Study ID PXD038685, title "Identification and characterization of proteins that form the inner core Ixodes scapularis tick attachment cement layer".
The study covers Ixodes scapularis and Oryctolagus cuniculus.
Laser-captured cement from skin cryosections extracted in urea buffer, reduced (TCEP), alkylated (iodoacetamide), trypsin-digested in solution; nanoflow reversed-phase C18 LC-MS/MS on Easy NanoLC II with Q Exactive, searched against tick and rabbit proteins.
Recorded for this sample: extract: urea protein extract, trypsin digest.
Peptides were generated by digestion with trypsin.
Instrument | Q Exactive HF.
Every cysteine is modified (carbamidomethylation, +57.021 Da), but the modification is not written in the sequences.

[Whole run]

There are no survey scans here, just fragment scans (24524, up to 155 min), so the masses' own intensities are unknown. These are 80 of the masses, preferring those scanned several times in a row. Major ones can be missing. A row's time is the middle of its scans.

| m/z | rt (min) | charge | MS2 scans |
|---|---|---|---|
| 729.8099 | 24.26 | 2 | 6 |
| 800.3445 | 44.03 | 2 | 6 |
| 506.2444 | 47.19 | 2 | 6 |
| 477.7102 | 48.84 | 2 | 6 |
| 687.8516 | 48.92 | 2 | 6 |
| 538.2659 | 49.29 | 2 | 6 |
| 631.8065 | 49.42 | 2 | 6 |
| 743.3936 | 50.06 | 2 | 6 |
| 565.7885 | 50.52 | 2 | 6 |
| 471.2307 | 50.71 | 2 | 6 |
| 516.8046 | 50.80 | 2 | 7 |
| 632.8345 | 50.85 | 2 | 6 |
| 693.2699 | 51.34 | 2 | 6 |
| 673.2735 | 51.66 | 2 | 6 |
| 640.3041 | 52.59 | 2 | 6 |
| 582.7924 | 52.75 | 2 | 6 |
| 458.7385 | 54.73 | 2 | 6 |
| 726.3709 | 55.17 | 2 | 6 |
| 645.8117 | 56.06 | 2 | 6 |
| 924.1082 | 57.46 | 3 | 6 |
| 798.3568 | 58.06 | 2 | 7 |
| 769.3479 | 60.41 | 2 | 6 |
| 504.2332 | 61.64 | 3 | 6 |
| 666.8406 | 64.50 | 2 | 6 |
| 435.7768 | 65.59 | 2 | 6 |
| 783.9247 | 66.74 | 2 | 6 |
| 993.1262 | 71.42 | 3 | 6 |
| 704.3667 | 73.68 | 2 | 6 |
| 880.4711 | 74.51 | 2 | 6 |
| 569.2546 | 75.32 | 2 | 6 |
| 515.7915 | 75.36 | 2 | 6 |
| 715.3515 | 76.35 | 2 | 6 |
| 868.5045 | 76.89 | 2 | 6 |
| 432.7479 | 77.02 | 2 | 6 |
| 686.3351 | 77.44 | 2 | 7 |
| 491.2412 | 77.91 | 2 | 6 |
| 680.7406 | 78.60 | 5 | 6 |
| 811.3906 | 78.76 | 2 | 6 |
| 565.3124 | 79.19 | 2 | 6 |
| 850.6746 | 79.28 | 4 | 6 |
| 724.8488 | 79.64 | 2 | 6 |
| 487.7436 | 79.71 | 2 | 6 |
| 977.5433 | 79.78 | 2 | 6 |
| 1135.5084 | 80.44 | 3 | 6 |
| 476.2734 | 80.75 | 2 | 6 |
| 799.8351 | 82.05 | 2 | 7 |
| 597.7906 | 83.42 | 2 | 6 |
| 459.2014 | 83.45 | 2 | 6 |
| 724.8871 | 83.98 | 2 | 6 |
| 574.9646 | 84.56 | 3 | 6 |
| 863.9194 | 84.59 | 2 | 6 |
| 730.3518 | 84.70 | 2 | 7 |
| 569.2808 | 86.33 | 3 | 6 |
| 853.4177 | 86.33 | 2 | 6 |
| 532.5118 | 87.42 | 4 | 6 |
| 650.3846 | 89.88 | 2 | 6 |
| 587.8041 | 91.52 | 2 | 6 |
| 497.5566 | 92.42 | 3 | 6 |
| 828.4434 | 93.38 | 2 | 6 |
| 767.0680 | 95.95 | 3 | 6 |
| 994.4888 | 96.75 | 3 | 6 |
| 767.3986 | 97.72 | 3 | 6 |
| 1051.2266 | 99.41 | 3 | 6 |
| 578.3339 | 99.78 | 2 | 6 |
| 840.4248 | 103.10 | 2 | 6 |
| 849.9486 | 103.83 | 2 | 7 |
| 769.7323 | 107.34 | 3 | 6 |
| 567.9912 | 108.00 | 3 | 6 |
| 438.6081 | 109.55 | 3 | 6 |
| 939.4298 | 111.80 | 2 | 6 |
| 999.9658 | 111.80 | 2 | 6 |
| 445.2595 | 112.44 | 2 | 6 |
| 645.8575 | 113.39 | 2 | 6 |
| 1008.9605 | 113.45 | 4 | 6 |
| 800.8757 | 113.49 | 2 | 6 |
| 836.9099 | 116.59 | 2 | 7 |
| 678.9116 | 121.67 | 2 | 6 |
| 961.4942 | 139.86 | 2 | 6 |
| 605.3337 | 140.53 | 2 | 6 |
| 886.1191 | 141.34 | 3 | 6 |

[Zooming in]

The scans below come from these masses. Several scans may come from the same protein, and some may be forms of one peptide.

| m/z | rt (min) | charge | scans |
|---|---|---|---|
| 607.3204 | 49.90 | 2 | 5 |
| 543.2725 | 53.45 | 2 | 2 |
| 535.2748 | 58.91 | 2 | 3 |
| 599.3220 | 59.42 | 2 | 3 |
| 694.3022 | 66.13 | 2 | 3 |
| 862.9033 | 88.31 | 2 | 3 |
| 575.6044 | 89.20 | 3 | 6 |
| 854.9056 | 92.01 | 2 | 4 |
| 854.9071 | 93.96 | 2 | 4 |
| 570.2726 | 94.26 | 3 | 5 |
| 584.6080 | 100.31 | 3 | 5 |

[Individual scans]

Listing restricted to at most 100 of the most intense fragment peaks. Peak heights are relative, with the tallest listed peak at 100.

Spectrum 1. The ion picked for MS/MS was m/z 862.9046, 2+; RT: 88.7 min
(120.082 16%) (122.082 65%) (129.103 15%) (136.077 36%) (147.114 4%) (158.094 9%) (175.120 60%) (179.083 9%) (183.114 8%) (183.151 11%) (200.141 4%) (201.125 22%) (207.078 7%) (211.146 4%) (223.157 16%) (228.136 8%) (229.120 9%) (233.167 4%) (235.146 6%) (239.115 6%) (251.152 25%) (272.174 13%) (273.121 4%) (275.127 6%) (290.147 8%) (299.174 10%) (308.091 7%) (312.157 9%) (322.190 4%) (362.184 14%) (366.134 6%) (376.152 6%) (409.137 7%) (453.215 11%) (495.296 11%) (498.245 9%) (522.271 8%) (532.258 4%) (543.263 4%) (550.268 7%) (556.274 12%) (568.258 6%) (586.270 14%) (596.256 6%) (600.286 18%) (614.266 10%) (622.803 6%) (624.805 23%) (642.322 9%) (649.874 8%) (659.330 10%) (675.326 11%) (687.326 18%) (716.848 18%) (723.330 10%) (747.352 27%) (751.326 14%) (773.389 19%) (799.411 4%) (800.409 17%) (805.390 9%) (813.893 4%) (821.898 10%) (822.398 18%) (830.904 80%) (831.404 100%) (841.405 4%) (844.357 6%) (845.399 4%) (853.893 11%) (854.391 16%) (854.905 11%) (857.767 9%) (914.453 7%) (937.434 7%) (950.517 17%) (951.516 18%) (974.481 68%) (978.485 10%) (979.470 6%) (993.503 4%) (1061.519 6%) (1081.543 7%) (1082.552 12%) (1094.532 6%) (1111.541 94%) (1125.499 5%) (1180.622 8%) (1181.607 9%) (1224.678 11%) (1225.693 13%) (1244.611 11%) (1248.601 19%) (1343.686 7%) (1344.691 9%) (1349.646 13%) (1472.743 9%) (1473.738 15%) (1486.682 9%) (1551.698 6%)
Suggested sequence: DLM[+15.9949]THHLNFFYDR
Estimated confidence: 0.99
Identified fragments: 831.404 (prec-CH4SO++ M+1), 1111.541 (y8), 830.904 (prec-CH4SO++), 974.481 (y7), 175.120 (y1), 136.077 (imm Y), 747.352 (y5), 624.805 (y9++), 201.125 (a2), 773.389 (y12-CH4SO++), 1248.601 (y9), 600.286 (y4), 687.326 (b6-CH4SO), 800.409 (b7-CH4SO), 854.391 (prec-NH3++), 120.082 (imm F), 586.270 (a5), 751.326 (b6), 1349.646 (y10), 556.274 (y8++), 853.893 (prec-H2O++), 675.326 (y10++), 453.215 (y3), 723.330 (a6), 614.266 (b5), 1486.682 (b12-CH4SO), 158.094 (y1-NH3), 805.390 (y12++), 312.157 (b3-CH4SO), 229.120 (b2), 290.147 (y2), 522.271 (internal LNFF), 914.453 (b8-CH4SO), 550.268 (b5-CH4SO), 596.256 (b5-H2O), 376.152 (b3), 1061.519 (b9-CH4SO), 273.121 (y2-NH3)

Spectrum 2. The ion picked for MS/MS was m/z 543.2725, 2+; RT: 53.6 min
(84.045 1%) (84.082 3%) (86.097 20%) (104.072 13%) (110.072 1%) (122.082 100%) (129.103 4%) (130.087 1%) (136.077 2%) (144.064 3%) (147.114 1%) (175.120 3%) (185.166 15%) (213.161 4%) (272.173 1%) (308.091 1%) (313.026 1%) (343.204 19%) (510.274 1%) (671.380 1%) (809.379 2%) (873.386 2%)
Suggested sequence: IVSEM[+15.9949]AYTR
Estimated confidence: 0.90
Identified fragments: 86.097 (imm L/I), 185.166 (a2), 213.161 (b2), 175.120 (y1), 809.379 (y7-CH4SO), 136.077 (imm Y), 873.386 (y7), 84.045 (imm E-H2O), 510.274 (y4)

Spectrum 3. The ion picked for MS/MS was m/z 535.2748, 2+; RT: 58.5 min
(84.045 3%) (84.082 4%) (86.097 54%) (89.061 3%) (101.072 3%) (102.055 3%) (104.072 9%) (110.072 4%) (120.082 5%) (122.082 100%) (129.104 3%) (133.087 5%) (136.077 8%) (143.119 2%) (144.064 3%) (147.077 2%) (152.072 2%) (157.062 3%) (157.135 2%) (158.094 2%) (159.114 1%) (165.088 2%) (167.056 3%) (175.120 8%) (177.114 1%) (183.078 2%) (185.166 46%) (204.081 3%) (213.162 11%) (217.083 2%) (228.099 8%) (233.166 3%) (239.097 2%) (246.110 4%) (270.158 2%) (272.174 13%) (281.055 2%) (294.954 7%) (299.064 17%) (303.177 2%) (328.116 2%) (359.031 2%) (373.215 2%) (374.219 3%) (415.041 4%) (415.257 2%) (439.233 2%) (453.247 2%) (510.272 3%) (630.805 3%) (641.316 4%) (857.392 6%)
Relative to scan 2, the neutral mass is about 16.00 Da lighter. The peaks in common include that scan's b2, y1 and y4. Shifted by that mass: scan 2's y7 to 857.392.
Suggested sequence: IVSEMAYTR
Estimated confidence: 0.99
Identified fragments: 86.097 (imm L/I), 185.166 (a2), 213.162 (b2), 136.077 (imm Y), 175.120 (y1), 857.392 (y7), 641.316 (y5), 84.045 (imm E-H2O), 510.272 (y4), 102.055 (imm E), 439.233 (y3), 158.094 (y1-NH3)

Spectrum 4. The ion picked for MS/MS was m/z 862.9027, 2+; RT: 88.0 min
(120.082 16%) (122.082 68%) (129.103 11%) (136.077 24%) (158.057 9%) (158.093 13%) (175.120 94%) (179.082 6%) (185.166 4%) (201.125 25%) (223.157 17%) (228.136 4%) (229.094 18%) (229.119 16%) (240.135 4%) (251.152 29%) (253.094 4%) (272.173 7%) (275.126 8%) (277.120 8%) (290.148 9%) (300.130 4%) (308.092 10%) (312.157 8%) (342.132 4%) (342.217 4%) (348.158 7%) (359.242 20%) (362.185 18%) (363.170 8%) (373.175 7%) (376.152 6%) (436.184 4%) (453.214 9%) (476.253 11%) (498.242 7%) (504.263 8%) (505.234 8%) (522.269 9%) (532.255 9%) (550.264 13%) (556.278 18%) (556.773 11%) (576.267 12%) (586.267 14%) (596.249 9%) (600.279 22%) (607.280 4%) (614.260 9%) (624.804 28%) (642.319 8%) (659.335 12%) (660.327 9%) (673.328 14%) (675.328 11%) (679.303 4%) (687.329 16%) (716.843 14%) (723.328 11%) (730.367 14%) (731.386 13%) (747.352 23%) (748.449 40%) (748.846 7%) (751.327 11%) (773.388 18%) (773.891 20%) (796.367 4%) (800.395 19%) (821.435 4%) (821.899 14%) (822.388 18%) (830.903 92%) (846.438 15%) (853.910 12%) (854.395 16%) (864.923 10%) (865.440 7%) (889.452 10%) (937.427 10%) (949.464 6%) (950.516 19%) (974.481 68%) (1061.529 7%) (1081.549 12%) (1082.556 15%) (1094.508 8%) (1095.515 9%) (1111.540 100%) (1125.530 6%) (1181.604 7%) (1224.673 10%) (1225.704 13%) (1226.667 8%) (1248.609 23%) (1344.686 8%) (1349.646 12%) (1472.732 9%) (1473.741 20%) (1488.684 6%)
Same precursor as scan 1. The peaks in common include scan 1's y5, y7, y8, y8++, y9, y9++, y10 and y10++.
Suggested sequence: DLM[+15.9949]THHLNFFYDR
Estimated confidence: 0.99
Identified fragments: 1111.540 (y8), 175.120 (y1), 830.903 (prec-CH4SO++), 974.481 (y7), 624.804 (y9++), 201.125 (a2), 136.077 (imm Y), 747.352 (y5), 1248.609 (y9), 600.279 (y4), 556.278 (y8++), 229.119 (b2), 854.395 (prec-NH3++), 120.082 (imm F), 687.329 (b6-CH4SO), 716.843 (y11-CH4SO++), 586.267 (a5), 550.264 (b5-CH4SO), 158.093 (y1-NH3), 1349.646 (y10), 723.328 (a6), 751.327 (b6), 675.328 (y10++), 596.249 (b5-H2O), 290.148 (y2), 453.214 (y3), 1095.515 (y8-NH3 M+1), 614.260 (b5), 1094.508 (y8-NH3), 312.157 (b3-CH4SO), 348.158 (a3), 748.846 (y11++), 1061.529 (b9-CH4SO), 1125.530 (b9), 376.152 (b3), 436.184 (y3-NH3)

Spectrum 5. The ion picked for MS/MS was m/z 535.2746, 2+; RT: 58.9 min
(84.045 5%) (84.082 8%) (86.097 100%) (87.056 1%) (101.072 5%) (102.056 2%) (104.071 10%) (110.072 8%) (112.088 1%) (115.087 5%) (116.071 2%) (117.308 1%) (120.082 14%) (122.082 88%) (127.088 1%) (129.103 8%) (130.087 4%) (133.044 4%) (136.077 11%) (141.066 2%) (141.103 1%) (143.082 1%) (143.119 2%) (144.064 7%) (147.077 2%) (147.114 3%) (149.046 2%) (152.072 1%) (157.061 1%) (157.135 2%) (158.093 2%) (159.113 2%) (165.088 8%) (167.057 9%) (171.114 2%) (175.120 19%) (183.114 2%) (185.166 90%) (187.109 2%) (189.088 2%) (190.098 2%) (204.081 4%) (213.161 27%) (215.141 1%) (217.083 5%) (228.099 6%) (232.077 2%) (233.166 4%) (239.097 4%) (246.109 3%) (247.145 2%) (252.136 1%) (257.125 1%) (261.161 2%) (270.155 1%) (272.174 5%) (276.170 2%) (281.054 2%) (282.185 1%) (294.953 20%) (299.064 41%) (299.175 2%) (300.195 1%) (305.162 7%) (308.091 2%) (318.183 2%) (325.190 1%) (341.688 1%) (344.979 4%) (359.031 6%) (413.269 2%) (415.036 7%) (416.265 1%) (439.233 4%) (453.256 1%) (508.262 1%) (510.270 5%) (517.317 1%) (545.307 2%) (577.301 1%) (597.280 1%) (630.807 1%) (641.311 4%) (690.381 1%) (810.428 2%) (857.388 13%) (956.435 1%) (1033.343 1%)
The same precursor as scan 3 and at about the same time. Shared peaks include that scan's b2, y1, y3, y4, y5 and y7.
Suggested sequence: IVSEMAYTR
Estimated confidence: 0.99
Identified fragments: 86.097 (imm L/I), 185.166 (a2), 213.161 (b2), 175.120 (y1), 857.388 (y7), 136.077 (imm Y), 217.083 (internal SE), 84.045 (imm E-H2O), 510.270 (y4), 439.233 (y3), 641.311 (y5), 102.056 (imm E), 159.113 (internal VS-CO), 158.093 (y1-NH3), 187.109 (internal VS), 189.088 (internal SE-CO), 276.170 (y2), 300.195 (b3), 282.185 (b3-H2O), 112.088 (imm R-NH3)

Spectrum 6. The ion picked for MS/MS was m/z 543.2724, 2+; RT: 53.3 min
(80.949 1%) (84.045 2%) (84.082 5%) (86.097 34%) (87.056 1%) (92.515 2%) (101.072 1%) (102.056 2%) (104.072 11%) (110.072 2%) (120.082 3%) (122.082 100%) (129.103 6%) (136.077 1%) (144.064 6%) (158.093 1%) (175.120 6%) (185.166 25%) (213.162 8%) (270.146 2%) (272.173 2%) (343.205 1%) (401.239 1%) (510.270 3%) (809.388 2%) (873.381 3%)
Same precursor as scan 2 and at about the same time. Recurring here: that scan's b2, y1, y4 and y7.
Suggested sequence: IVSEM[+15.9949]AYTR
Estimated confidence: 0.90
Identified fragments: 86.097 (imm L/I), 185.166 (a2), 213.162 (b2), 175.120 (y1), 510.270 (y4), 873.381 (y7), 84.045 (imm E-H2O), 102.056 (imm E), 158.093 (y1-NH3), 136.077 (imm Y)

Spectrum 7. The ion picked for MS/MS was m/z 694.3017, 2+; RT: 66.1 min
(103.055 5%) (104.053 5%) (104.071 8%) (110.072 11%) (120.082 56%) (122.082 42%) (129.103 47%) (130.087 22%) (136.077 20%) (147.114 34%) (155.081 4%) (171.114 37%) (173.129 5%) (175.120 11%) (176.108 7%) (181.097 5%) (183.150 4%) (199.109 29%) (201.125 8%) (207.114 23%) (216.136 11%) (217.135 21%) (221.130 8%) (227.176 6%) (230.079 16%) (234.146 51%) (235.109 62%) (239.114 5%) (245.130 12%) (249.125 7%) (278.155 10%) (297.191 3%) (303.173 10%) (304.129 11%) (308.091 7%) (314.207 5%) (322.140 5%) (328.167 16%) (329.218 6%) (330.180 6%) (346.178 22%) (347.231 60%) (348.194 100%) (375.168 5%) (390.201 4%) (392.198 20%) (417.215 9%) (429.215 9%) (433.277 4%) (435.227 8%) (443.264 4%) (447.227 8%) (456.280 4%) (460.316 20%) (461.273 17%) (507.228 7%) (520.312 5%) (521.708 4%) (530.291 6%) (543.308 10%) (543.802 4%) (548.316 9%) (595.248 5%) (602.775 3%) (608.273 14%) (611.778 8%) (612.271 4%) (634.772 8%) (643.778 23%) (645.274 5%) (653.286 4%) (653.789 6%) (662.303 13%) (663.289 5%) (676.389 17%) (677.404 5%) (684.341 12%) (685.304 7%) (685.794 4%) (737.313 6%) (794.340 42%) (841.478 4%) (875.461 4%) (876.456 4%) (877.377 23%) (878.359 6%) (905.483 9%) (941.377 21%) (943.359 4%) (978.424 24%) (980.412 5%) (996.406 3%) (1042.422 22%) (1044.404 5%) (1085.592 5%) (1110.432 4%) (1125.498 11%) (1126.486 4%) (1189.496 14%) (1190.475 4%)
Suggested sequence: TPFTM[+15.9949]GETDNMK
Estimated confidence: 0.99
Identified fragments: 120.082 (imm F), 129.103 (y1-H2O), 794.340 (y7), 171.114 (a2), 147.114 (y1), 199.109 (b2), 978.424 (y9-CH4SO), 877.377 (y8-CH4SO), 643.778 (y11++), 1042.422 (y9), 346.178 (b3), 130.087 (y1-NH3), 941.377 (y8), 392.198 (y3), 328.167 (b3-H2O), 608.273 (y5), 1189.496 (y10), 662.303 (prec-CH4SO++), 1125.498 (y10-CH4SO), 278.155 (y2), 429.215 (b4-H2O), 634.772 (y11-H2O++), 447.227 (b4), 611.778 (y11-CH4SO++), 507.228 (y4), 737.313 (y6), 104.053 (imm M), 181.097 (b2-H2O), 595.248 (y10++), 375.168 (y3-NH3), 685.794 (prec-NH3++), 996.406 (b9)

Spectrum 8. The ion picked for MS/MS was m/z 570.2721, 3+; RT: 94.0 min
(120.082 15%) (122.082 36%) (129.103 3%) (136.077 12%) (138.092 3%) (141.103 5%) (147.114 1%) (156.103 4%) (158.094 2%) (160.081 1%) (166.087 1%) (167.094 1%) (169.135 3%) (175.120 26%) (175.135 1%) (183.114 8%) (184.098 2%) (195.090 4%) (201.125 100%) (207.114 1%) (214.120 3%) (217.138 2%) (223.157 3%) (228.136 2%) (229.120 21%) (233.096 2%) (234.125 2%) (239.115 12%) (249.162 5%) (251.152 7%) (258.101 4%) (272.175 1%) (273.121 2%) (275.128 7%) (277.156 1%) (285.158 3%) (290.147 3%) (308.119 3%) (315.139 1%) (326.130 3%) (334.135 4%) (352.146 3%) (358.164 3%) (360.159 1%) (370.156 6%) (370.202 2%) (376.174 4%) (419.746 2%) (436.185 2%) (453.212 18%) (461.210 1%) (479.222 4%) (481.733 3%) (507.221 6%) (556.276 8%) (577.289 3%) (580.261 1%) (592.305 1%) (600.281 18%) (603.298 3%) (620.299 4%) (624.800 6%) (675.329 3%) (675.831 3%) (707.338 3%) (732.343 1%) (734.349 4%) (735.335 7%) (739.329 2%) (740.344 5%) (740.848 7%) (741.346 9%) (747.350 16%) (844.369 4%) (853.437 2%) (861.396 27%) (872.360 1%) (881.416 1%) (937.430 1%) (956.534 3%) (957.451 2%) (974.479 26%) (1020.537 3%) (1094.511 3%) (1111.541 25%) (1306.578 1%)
Relative to scan 4, this peptide measures about 16.00 Da lighter. Recurring here: that scan's y3, y4, y5, y7, y8, y8++, y9++ and y10++. Moved by the same mass, divided by the ion's charge: that scan's b3 to 360.159, b6 to 735.335, y11++ to 740.848.
Suggested sequence: DLMTHHLNFFYDR
Estimated confidence: 0.99
Identified fragments: 201.125 (a2), 861.396 (y6), 974.479 (y7), 175.120 (y1), 1111.541 (y8), 229.120 (b2), 453.212 (y3), 600.281 (y4), 747.350 (y5), 120.082 (imm F), 239.115 (internal TH), 136.077 (imm Y), 741.346 (y11++ M+1), 556.276 (y8++), 275.128 (internal HH), 735.335 (b6), 740.848 (y11++), 251.152 (internal HL), 370.156 (internal MTH), 624.800 (y9++), 507.221 (internal MTHH), 376.174 (internal THH), 844.369 (y6-NH3), 290.147 (y2), 481.733 (b8++), 675.831 (y10++ M+1), 707.338 (a6), 1094.511 (y8-NH3), 358.164 (internal THH-H2O), 352.146 (internal MTH-H2O), 675.329 (y10++), 223.157 (internal HL-CO), 436.185 (y3-NH3), 228.136 (internal LN), 273.121 (y2-NH3), 158.094 (y1-NH3), 233.096 (internal MT), 957.451 (y7-NH3), 580.261 (b5-H2O), 461.210 (b4), 360.159 (b3)

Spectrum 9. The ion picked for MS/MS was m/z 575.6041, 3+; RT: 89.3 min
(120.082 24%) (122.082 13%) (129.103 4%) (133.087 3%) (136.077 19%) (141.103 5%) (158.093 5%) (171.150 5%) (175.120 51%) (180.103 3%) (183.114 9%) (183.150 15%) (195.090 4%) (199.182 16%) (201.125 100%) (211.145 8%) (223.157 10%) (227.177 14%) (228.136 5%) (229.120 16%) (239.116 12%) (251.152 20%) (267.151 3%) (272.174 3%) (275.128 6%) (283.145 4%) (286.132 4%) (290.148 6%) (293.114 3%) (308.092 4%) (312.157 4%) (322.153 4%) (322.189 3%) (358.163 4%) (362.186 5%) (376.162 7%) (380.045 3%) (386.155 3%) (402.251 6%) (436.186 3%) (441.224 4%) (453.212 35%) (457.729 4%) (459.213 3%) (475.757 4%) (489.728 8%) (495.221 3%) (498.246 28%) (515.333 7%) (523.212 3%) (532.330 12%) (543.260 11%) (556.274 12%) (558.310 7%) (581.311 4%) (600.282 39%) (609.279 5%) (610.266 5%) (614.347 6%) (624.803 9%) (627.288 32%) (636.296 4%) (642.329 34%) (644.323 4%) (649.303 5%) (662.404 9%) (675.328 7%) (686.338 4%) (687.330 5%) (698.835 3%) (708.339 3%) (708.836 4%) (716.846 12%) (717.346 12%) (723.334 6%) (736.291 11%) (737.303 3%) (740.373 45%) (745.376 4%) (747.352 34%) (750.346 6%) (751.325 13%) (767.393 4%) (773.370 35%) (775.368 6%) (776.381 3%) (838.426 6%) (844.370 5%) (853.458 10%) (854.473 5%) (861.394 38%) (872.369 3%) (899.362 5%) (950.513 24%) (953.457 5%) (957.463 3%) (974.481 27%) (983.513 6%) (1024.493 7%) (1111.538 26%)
Same neutral mass as scan 4, in a different charge state. Recurring here: scan 4's y3, y4, y5, y7, y8, y8++, y9++ and y10++.
Suggested sequence: DLM[+15.9949]THHLNFFYDR
Estimated confidence: 0.99
Identified fragments: 201.125 (a2), 175.120 (y1), 600.282 (y4), 861.394 (y6), 453.212 (y3), 747.352 (y5), 974.481 (y7), 1111.538 (y8), 120.082 (imm F), 251.152 (internal HL), 136.077 (imm Y), 229.120 (b2), 751.325 (b6), 239.116 (internal TH), 556.274 (y8++), 223.157 (internal HL-CO), 624.803 (y9++), 489.728 (b8++), 675.328 (y10++), 376.162 (b6++), 723.334 (a6), 290.148 (y2), 275.128 (internal HH), 844.370 (y6-NH3), 687.330 (b6-CH4SO), 158.093 (y1-NH3), 228.136 (internal LN), 312.157 (b3-CH4SO), 436.186 (y3-NH3), 386.155 (internal M[+15.9949]TH), 523.212 (internal M[+15.9949]THH)

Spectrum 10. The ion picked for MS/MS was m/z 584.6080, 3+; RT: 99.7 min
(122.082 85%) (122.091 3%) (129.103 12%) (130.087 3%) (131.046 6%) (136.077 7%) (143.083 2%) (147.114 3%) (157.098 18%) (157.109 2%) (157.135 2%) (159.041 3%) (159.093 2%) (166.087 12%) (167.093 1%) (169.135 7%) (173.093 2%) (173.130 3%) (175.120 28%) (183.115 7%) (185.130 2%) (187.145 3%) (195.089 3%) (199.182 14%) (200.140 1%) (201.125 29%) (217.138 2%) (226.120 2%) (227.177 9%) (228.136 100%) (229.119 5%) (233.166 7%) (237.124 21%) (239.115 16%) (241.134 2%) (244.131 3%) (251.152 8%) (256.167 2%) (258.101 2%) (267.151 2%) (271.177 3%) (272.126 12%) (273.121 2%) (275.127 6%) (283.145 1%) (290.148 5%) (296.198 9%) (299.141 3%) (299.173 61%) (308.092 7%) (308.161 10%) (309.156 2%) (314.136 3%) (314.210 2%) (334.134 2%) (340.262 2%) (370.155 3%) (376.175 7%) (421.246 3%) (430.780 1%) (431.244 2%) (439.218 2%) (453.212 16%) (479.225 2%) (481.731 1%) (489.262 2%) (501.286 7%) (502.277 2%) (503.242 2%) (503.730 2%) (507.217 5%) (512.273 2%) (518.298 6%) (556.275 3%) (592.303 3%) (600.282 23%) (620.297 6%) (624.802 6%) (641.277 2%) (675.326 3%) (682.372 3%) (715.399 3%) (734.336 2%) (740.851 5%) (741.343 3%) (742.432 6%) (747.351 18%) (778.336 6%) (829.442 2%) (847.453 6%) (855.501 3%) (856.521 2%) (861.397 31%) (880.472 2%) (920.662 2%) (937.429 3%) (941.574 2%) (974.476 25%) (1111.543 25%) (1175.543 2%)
Compared with scan 8, this peptide measures about 43.01 Da heavier. The peaks in common include scan 8's y5, y6, y7, y8, y8++, y9++, y10++ and y11++. Shifted by that mass, divided by the ion's charge: that scan's b2 to 272.126, b6 to 778.336, b8++ to 503.242.
Suggested sequence: [+43.0058]-DLMTHHLNFFYDR
Estimated confidence: 0.85
Identified fragments: 861.397 (y6), 175.120 (y1), 1111.543 (y8), 974.476 (y7), 600.282 (y4), 747.351 (y5), 453.212 (y3), 272.126 (b2), 136.077 (imm Y), 376.175 (internal THH), 778.336 (b6), 131.046 (a1), 624.802 (y9++), 740.851 (y11++), 507.217 (internal MTHH), 290.148 (y2), 556.275 (y8++), 159.041 (b1), 244.131 (a2), 675.326 (y10++), 370.155 (internal MTH), 273.121 (y2-NH3), 503.242 (b8++), 641.277 (b5), 489.262 (internal THHL), 157.109 (y1-H2O), 479.225 (y7-NH3++)

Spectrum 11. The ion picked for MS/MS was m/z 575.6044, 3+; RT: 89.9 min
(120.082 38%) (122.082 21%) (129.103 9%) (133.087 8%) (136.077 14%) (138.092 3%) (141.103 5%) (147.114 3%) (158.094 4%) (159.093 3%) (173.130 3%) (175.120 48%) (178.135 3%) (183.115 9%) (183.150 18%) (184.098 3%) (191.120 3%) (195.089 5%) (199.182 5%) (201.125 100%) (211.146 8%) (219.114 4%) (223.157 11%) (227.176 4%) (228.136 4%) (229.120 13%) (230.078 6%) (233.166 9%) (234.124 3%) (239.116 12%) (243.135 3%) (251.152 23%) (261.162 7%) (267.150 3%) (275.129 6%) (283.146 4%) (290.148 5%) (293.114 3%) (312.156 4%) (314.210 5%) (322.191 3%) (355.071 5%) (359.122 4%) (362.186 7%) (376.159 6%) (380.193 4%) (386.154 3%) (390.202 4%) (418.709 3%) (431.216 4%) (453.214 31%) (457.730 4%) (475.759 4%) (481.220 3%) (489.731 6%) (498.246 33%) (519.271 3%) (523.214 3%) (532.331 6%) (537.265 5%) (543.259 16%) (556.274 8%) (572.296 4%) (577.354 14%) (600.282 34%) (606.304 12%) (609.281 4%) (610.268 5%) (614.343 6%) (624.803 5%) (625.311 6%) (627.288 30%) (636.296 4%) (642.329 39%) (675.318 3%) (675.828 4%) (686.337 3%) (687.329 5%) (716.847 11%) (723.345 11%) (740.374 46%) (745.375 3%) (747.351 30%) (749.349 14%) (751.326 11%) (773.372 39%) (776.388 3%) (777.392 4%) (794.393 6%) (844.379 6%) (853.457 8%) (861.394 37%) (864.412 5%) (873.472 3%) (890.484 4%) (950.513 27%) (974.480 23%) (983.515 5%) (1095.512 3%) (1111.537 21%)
Same neutral mass as scan 4, in a different charge state, but 2 min later. Recurring here: that scan's y2, y3, y4, y5, y7, y8, y8++ and y9++.
Suggested sequence: DLM[+15.9949]THHLNFFYDR
Estimated confidence: 0.99
Identified fragments: 201.125 (a2), 175.120 (y1), 120.082 (imm F), 861.394 (y6), 600.282 (y4), 453.214 (y3), 747.351 (y5), 974.480 (y7), 1111.537 (y8), 136.077 (imm Y), 229.120 (b2), 239.116 (internal TH), 751.326 (b6), 556.274 (y8++), 275.129 (internal HH), 489.731 (b8++), 376.159 (b3), 290.148 (y2), 624.803 (y9++), 864.412 (b7), 537.265 (y12+++), 687.329 (b6-CH4SO), 312.156 (b3-CH4SO), 158.094 (y1-NH3), 228.136 (internal LN), 523.214 (internal M[+15.9949]THH), 481.220 (b8-NH3++), 386.154 (internal M[+15.9949]TH)
Another precursor seems to contribute: HLEYVMPIIEGHER, 3+, precursor 574.96. Ions: 251.152 (b2), 380.193 (b3), 498.246 (y4), 543.259 (b4), 627.288 (y5), 642.329 (b5), 740.374 (y6), 773.372 (b6), 853.457 (y7), 950.513 (y8), 983.515 (b8)

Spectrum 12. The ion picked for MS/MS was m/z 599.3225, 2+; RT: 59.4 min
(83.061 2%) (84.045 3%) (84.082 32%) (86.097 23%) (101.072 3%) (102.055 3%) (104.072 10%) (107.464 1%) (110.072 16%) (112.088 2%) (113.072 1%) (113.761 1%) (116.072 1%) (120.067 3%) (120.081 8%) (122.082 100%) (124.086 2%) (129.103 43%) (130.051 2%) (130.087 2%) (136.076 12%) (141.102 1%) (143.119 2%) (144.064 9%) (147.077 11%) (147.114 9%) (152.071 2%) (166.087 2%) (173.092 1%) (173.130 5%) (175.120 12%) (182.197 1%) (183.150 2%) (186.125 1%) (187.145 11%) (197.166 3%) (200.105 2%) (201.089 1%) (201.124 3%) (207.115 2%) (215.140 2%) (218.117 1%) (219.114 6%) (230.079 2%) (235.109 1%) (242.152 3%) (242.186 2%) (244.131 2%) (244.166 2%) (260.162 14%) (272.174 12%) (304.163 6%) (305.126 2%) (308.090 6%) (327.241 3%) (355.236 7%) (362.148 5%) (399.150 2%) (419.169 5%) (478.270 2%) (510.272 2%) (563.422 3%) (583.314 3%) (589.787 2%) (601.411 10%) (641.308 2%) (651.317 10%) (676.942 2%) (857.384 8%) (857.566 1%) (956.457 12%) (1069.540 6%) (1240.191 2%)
Against scan 3, the neutral mass is about 128.10 Da heavier. Recurring here: scan 3's y1, y4, y5 and y7.
Suggested sequence: KIVSEMAYTR
Estimated confidence: 0.99
Identified fragments: 84.082 (imm K-NH3), 86.097 (imm L/I), 136.076 (imm Y), 175.120 (y1), 956.457 (y8), 857.384 (y7), 1069.540 (y9), 84.045 (imm E-H2O), 102.055 (imm E), 242.186 (b2), 641.308 (y5), 510.272 (y4), 112.088 (imm R-NH3)

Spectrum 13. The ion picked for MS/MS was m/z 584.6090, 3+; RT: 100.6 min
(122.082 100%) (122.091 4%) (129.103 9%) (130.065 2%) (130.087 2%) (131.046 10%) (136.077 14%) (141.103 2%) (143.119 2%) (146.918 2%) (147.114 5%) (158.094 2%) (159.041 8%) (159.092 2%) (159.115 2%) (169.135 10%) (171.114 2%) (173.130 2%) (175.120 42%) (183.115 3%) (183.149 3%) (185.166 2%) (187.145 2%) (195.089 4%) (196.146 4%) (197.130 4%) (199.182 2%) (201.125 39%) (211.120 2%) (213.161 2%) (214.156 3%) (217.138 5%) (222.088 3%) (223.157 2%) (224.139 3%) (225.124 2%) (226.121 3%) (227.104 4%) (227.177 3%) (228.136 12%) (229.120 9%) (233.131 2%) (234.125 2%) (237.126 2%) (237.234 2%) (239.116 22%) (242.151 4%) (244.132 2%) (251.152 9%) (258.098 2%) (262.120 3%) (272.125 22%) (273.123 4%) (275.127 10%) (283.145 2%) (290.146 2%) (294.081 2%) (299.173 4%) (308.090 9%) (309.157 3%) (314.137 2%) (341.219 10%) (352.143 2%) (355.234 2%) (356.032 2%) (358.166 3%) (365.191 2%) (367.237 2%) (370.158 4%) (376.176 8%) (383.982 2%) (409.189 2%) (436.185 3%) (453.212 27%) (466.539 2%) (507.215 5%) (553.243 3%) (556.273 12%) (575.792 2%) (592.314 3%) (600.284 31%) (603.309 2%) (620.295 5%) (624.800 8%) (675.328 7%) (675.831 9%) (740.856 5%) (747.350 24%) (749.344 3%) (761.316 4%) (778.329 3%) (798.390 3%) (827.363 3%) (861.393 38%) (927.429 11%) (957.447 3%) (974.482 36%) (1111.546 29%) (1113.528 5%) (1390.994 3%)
The same precursor as scan 10. Recurring here: that scan's y5, y6, y7, y8, y8++, y9++, y10++ and y11++.
Suggested sequence: [+43.0058]-DLMTHHLNFFYDR
Estimated confidence: 0.85
Identified fragments: 175.120 (y1), 861.393 (y6), 974.482 (y7), 600.284 (y4), 1111.546 (y8), 453.212 (y3), 747.350 (y5), 272.125 (b2), 239.116 (internal TH), 136.077 (imm Y), 556.273 (y8++), 228.136 (internal LN), 131.046 (a1), 275.127 (internal HH), 251.152 (internal HL), 675.831 (y10++ M+1), 624.800 (y9++), 376.176 (internal THH), 159.041 (b1), 675.328 (y10++), 507.215 (internal MTHH), 740.856 (y11++), 370.158 (internal MTH), 227.104 (y3++), 273.123 (y2-NH3), 778.329 (b6), 957.447 (y7-NH3), 262.120 (internal NF), 436.185 (y3-NH3), 358.166 (internal THH-H2O), 244.132 (a2), 223.157 (internal HL-CO), 234.125 (internal NF-CO), 352.143 (internal MTH-H2O), 290.146 (y2), 158.094 (y1-NH3), 409.189 (internal NFF), 211.120 (internal TH-CO)

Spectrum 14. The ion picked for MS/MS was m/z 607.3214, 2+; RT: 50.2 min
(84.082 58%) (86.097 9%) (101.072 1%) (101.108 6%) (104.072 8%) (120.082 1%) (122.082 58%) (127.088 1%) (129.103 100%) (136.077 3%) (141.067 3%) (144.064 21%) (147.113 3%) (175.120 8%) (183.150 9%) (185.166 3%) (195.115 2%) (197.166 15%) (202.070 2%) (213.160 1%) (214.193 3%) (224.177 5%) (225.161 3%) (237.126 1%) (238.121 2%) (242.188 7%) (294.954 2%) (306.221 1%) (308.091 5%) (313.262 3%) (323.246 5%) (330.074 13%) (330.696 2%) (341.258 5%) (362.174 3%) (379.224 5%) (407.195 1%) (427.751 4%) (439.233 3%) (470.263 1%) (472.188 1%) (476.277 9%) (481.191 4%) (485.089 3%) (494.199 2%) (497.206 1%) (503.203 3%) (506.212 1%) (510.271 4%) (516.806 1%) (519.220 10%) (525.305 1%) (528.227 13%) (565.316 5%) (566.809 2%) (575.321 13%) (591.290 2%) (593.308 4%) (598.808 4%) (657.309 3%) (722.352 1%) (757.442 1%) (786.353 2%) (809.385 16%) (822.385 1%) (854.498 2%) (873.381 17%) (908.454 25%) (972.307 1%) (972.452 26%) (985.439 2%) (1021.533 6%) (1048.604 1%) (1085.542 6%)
Compared with scan 12, this peptide measures about 16.00 Da heavier. Recurring here: scan 12's b2, y1 and y4. Shifted by that mass: that scan's y5 to 657.309, y7 to 873.381, y8 to 972.452, y9 to 1085.542.
Suggested sequence: KIVSEM[+15.9949]AYTR
Estimated confidence: 0.99
Identified fragments: 84.082 (imm K-NH3), 972.452 (y8), 908.454 (y8-CH4SO), 873.381 (y7), 809.385 (y7-CH4SO), 575.321 (prec-CH4SO++), 86.097 (imm L/I), 175.120 (y1), 242.188 (b2), 1085.542 (y9), 1021.533 (y9-CH4SO), 101.108 (a1), 341.258 (b3), 224.177 (b2-H2O), 323.246 (b3-H2O), 598.808 (prec-NH3++), 510.271 (y4), 593.308 (y5-CH4SO), 439.233 (y3), 657.309 (y5), 313.262 (a3), 136.077 (imm Y), 225.161 (b2-NH3), 214.193 (a2), 786.353 (y6), 722.352 (y6-CH4SO)

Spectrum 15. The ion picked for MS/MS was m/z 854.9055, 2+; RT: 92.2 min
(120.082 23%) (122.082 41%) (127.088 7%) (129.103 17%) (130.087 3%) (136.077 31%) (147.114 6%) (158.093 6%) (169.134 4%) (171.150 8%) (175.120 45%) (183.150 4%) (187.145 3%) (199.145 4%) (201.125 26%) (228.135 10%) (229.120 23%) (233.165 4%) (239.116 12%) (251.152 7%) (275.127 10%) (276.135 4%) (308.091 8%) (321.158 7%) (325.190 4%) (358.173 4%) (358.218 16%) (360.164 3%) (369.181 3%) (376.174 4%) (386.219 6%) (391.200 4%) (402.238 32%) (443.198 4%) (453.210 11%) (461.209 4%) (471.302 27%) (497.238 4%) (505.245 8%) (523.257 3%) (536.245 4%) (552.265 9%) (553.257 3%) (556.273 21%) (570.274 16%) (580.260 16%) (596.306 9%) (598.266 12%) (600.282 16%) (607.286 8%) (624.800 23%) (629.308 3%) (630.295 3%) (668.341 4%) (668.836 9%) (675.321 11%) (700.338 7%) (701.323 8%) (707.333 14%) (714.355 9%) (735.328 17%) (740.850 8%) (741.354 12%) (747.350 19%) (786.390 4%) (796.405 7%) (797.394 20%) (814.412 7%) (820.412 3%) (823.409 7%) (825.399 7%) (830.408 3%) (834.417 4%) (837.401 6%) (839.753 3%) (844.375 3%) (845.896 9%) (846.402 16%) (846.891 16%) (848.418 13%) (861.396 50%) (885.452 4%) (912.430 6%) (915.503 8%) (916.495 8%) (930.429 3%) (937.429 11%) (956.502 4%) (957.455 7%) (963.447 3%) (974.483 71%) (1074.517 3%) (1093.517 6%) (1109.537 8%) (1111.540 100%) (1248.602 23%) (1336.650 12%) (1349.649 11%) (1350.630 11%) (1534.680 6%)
The same neutral mass as scan 8, in a different charge state, but 2 min earlier. Shared peaks include scan 8's y5, y6, y7, y8, y8++, y9++, y10++ and y11++.
Suggested sequence: DLMTHHLNFFYDR
Estimated confidence: 0.99
Identified fragments: 1111.540 (y8), 974.483 (y7), 861.396 (y6), 175.120 (y1), 136.077 (imm Y), 201.125 (a2), 229.120 (b2), 624.800 (y9++), 1248.602 (y9), 120.082 (imm F), 556.273 (y8++), 797.394 (y12++), 747.350 (y5), 735.328 (b6), 600.282 (y4), 846.402 (prec-H2O++ M+1), 580.260 (b5-H2O), 570.274 (a5), 707.333 (a6), 848.418 (b7), 239.116 (internal TH), 741.354 (y11++ M+1), 598.266 (b5), 675.321 (y10++), 453.210 (y3), 1349.649 (y10), 275.127 (internal HH), 228.135 (internal LN), 845.896 (prec-H2O++), 701.323 (b11-H2O++), 1109.537 (b9), 740.850 (y11++), 251.152 (internal HL), 957.455 (y7-NH3), 1534.680 (b12), 1093.517 (y8-H2O), 158.093 (y1-NH3), 461.209 (b4), 376.174 (internal THH), 443.198 (b4-H2O), 830.408 (b7-H2O), 360.164 (b3), 844.375 (y6-NH3)

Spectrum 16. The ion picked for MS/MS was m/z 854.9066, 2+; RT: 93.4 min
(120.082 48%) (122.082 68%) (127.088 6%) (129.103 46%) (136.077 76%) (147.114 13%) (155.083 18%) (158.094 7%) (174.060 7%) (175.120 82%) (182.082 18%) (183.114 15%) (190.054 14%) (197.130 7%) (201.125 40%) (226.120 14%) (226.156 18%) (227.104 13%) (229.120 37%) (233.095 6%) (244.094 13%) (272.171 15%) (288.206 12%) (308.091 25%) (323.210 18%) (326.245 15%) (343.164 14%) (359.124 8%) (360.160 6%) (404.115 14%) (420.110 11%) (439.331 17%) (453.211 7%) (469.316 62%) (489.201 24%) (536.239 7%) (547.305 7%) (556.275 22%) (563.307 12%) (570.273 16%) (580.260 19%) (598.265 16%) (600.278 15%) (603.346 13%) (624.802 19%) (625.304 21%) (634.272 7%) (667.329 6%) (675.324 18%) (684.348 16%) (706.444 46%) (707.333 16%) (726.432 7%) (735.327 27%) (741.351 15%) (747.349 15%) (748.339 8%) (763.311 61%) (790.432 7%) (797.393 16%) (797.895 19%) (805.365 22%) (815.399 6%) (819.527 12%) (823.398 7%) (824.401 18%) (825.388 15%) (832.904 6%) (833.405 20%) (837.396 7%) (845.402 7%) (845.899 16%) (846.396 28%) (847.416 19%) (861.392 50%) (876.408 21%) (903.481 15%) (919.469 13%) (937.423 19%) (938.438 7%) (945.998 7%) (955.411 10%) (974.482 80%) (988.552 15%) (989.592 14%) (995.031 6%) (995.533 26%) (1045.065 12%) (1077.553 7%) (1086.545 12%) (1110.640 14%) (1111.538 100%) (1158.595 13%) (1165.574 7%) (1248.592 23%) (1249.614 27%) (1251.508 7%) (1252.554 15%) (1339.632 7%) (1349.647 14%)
Same precursor as scan 15. Recurring here: scan 15's y7, y8, y8++, y9, y9++, y10, y10++ and y12++.
Suggested sequence: DLMTHHLNFFYDR
Estimated confidence: 0.99
Identified fragments: 1111.538 (y8), 175.120 (y1), 974.482 (y7), 136.077 (imm Y), 861.392 (y6), 120.082 (imm F), 201.125 (a2), 229.120 (b2), 846.396 (prec-NH3++), 735.327 (b6), 1248.592 (y9), 556.275 (y8++), 625.304 (y9++ M+1), 624.802 (y9++), 580.260 (b5-H2O), 797.895 (y12++ M+1), 675.324 (y10++), 845.899 (prec-H2O++), 598.265 (b5), 707.333 (a6), 797.393 (y12++), 570.273 (a5), 747.349 (y5), 600.278 (y4), 1349.647 (y10), 158.094 (y1-NH3), 453.211 (y3), 360.160 (b3)

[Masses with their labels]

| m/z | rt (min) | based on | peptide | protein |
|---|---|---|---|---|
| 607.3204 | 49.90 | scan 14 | KIVSEM[+15.9949]AYTR | Putative vitellogenin-1 (A0A4D5RGV6) |
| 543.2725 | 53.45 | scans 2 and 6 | IVSEM[+15.9949]AYTR | Putative vitellogenin-1 (A0A4D5RGV6) |
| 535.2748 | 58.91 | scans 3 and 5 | IVSEMAYTR | Putative vitellogenin-1 (A0A4D5RGV6) |
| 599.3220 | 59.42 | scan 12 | KIVSEMAYTR | Putative vitellogenin-1 (A0A4D5RGV6) |
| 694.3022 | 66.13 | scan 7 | TPFTM[+15.9949]GETDNMK | Putative vitellogenin-1 (A0A4D5RGV6) |
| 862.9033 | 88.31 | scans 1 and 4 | DLM[+15.9949]THHLNFFYDR | Putative vitellogenin-1 (A0A4D5RGV6) |
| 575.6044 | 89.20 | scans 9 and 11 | DLM[+15.9949]THHLNFFYDR | Putative vitellogenin-1 (A0A4D5RGV6) |
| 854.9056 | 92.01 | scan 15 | DLMTHHLNFFYDR | Putative vitellogenin-1 (A0A4D5RGV6) |
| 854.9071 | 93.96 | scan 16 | DLMTHHLNFFYDR | Putative vitellogenin-1 (A0A4D5RGV6) |
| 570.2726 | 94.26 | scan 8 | DLMTHHLNFFYDR | Putative vitellogenin-1 (A0A4D5RGV6) |
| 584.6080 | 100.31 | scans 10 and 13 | [+43.0058]-DLMTHHLNFFYDR | Putative vitellogenin-1 (A0A4D5RGV6) |

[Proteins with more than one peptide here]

- Scans 1, 2, 3, 4, 5, 6, 7, 8, 9, 10, 11, 12, 13, 14, 15 and 16: 4 peptides of Putative vitellogenin-1 (A0A4D5RGV6). These scans cover residues 1146-1155 and 1158-1182 of its 1693 residues.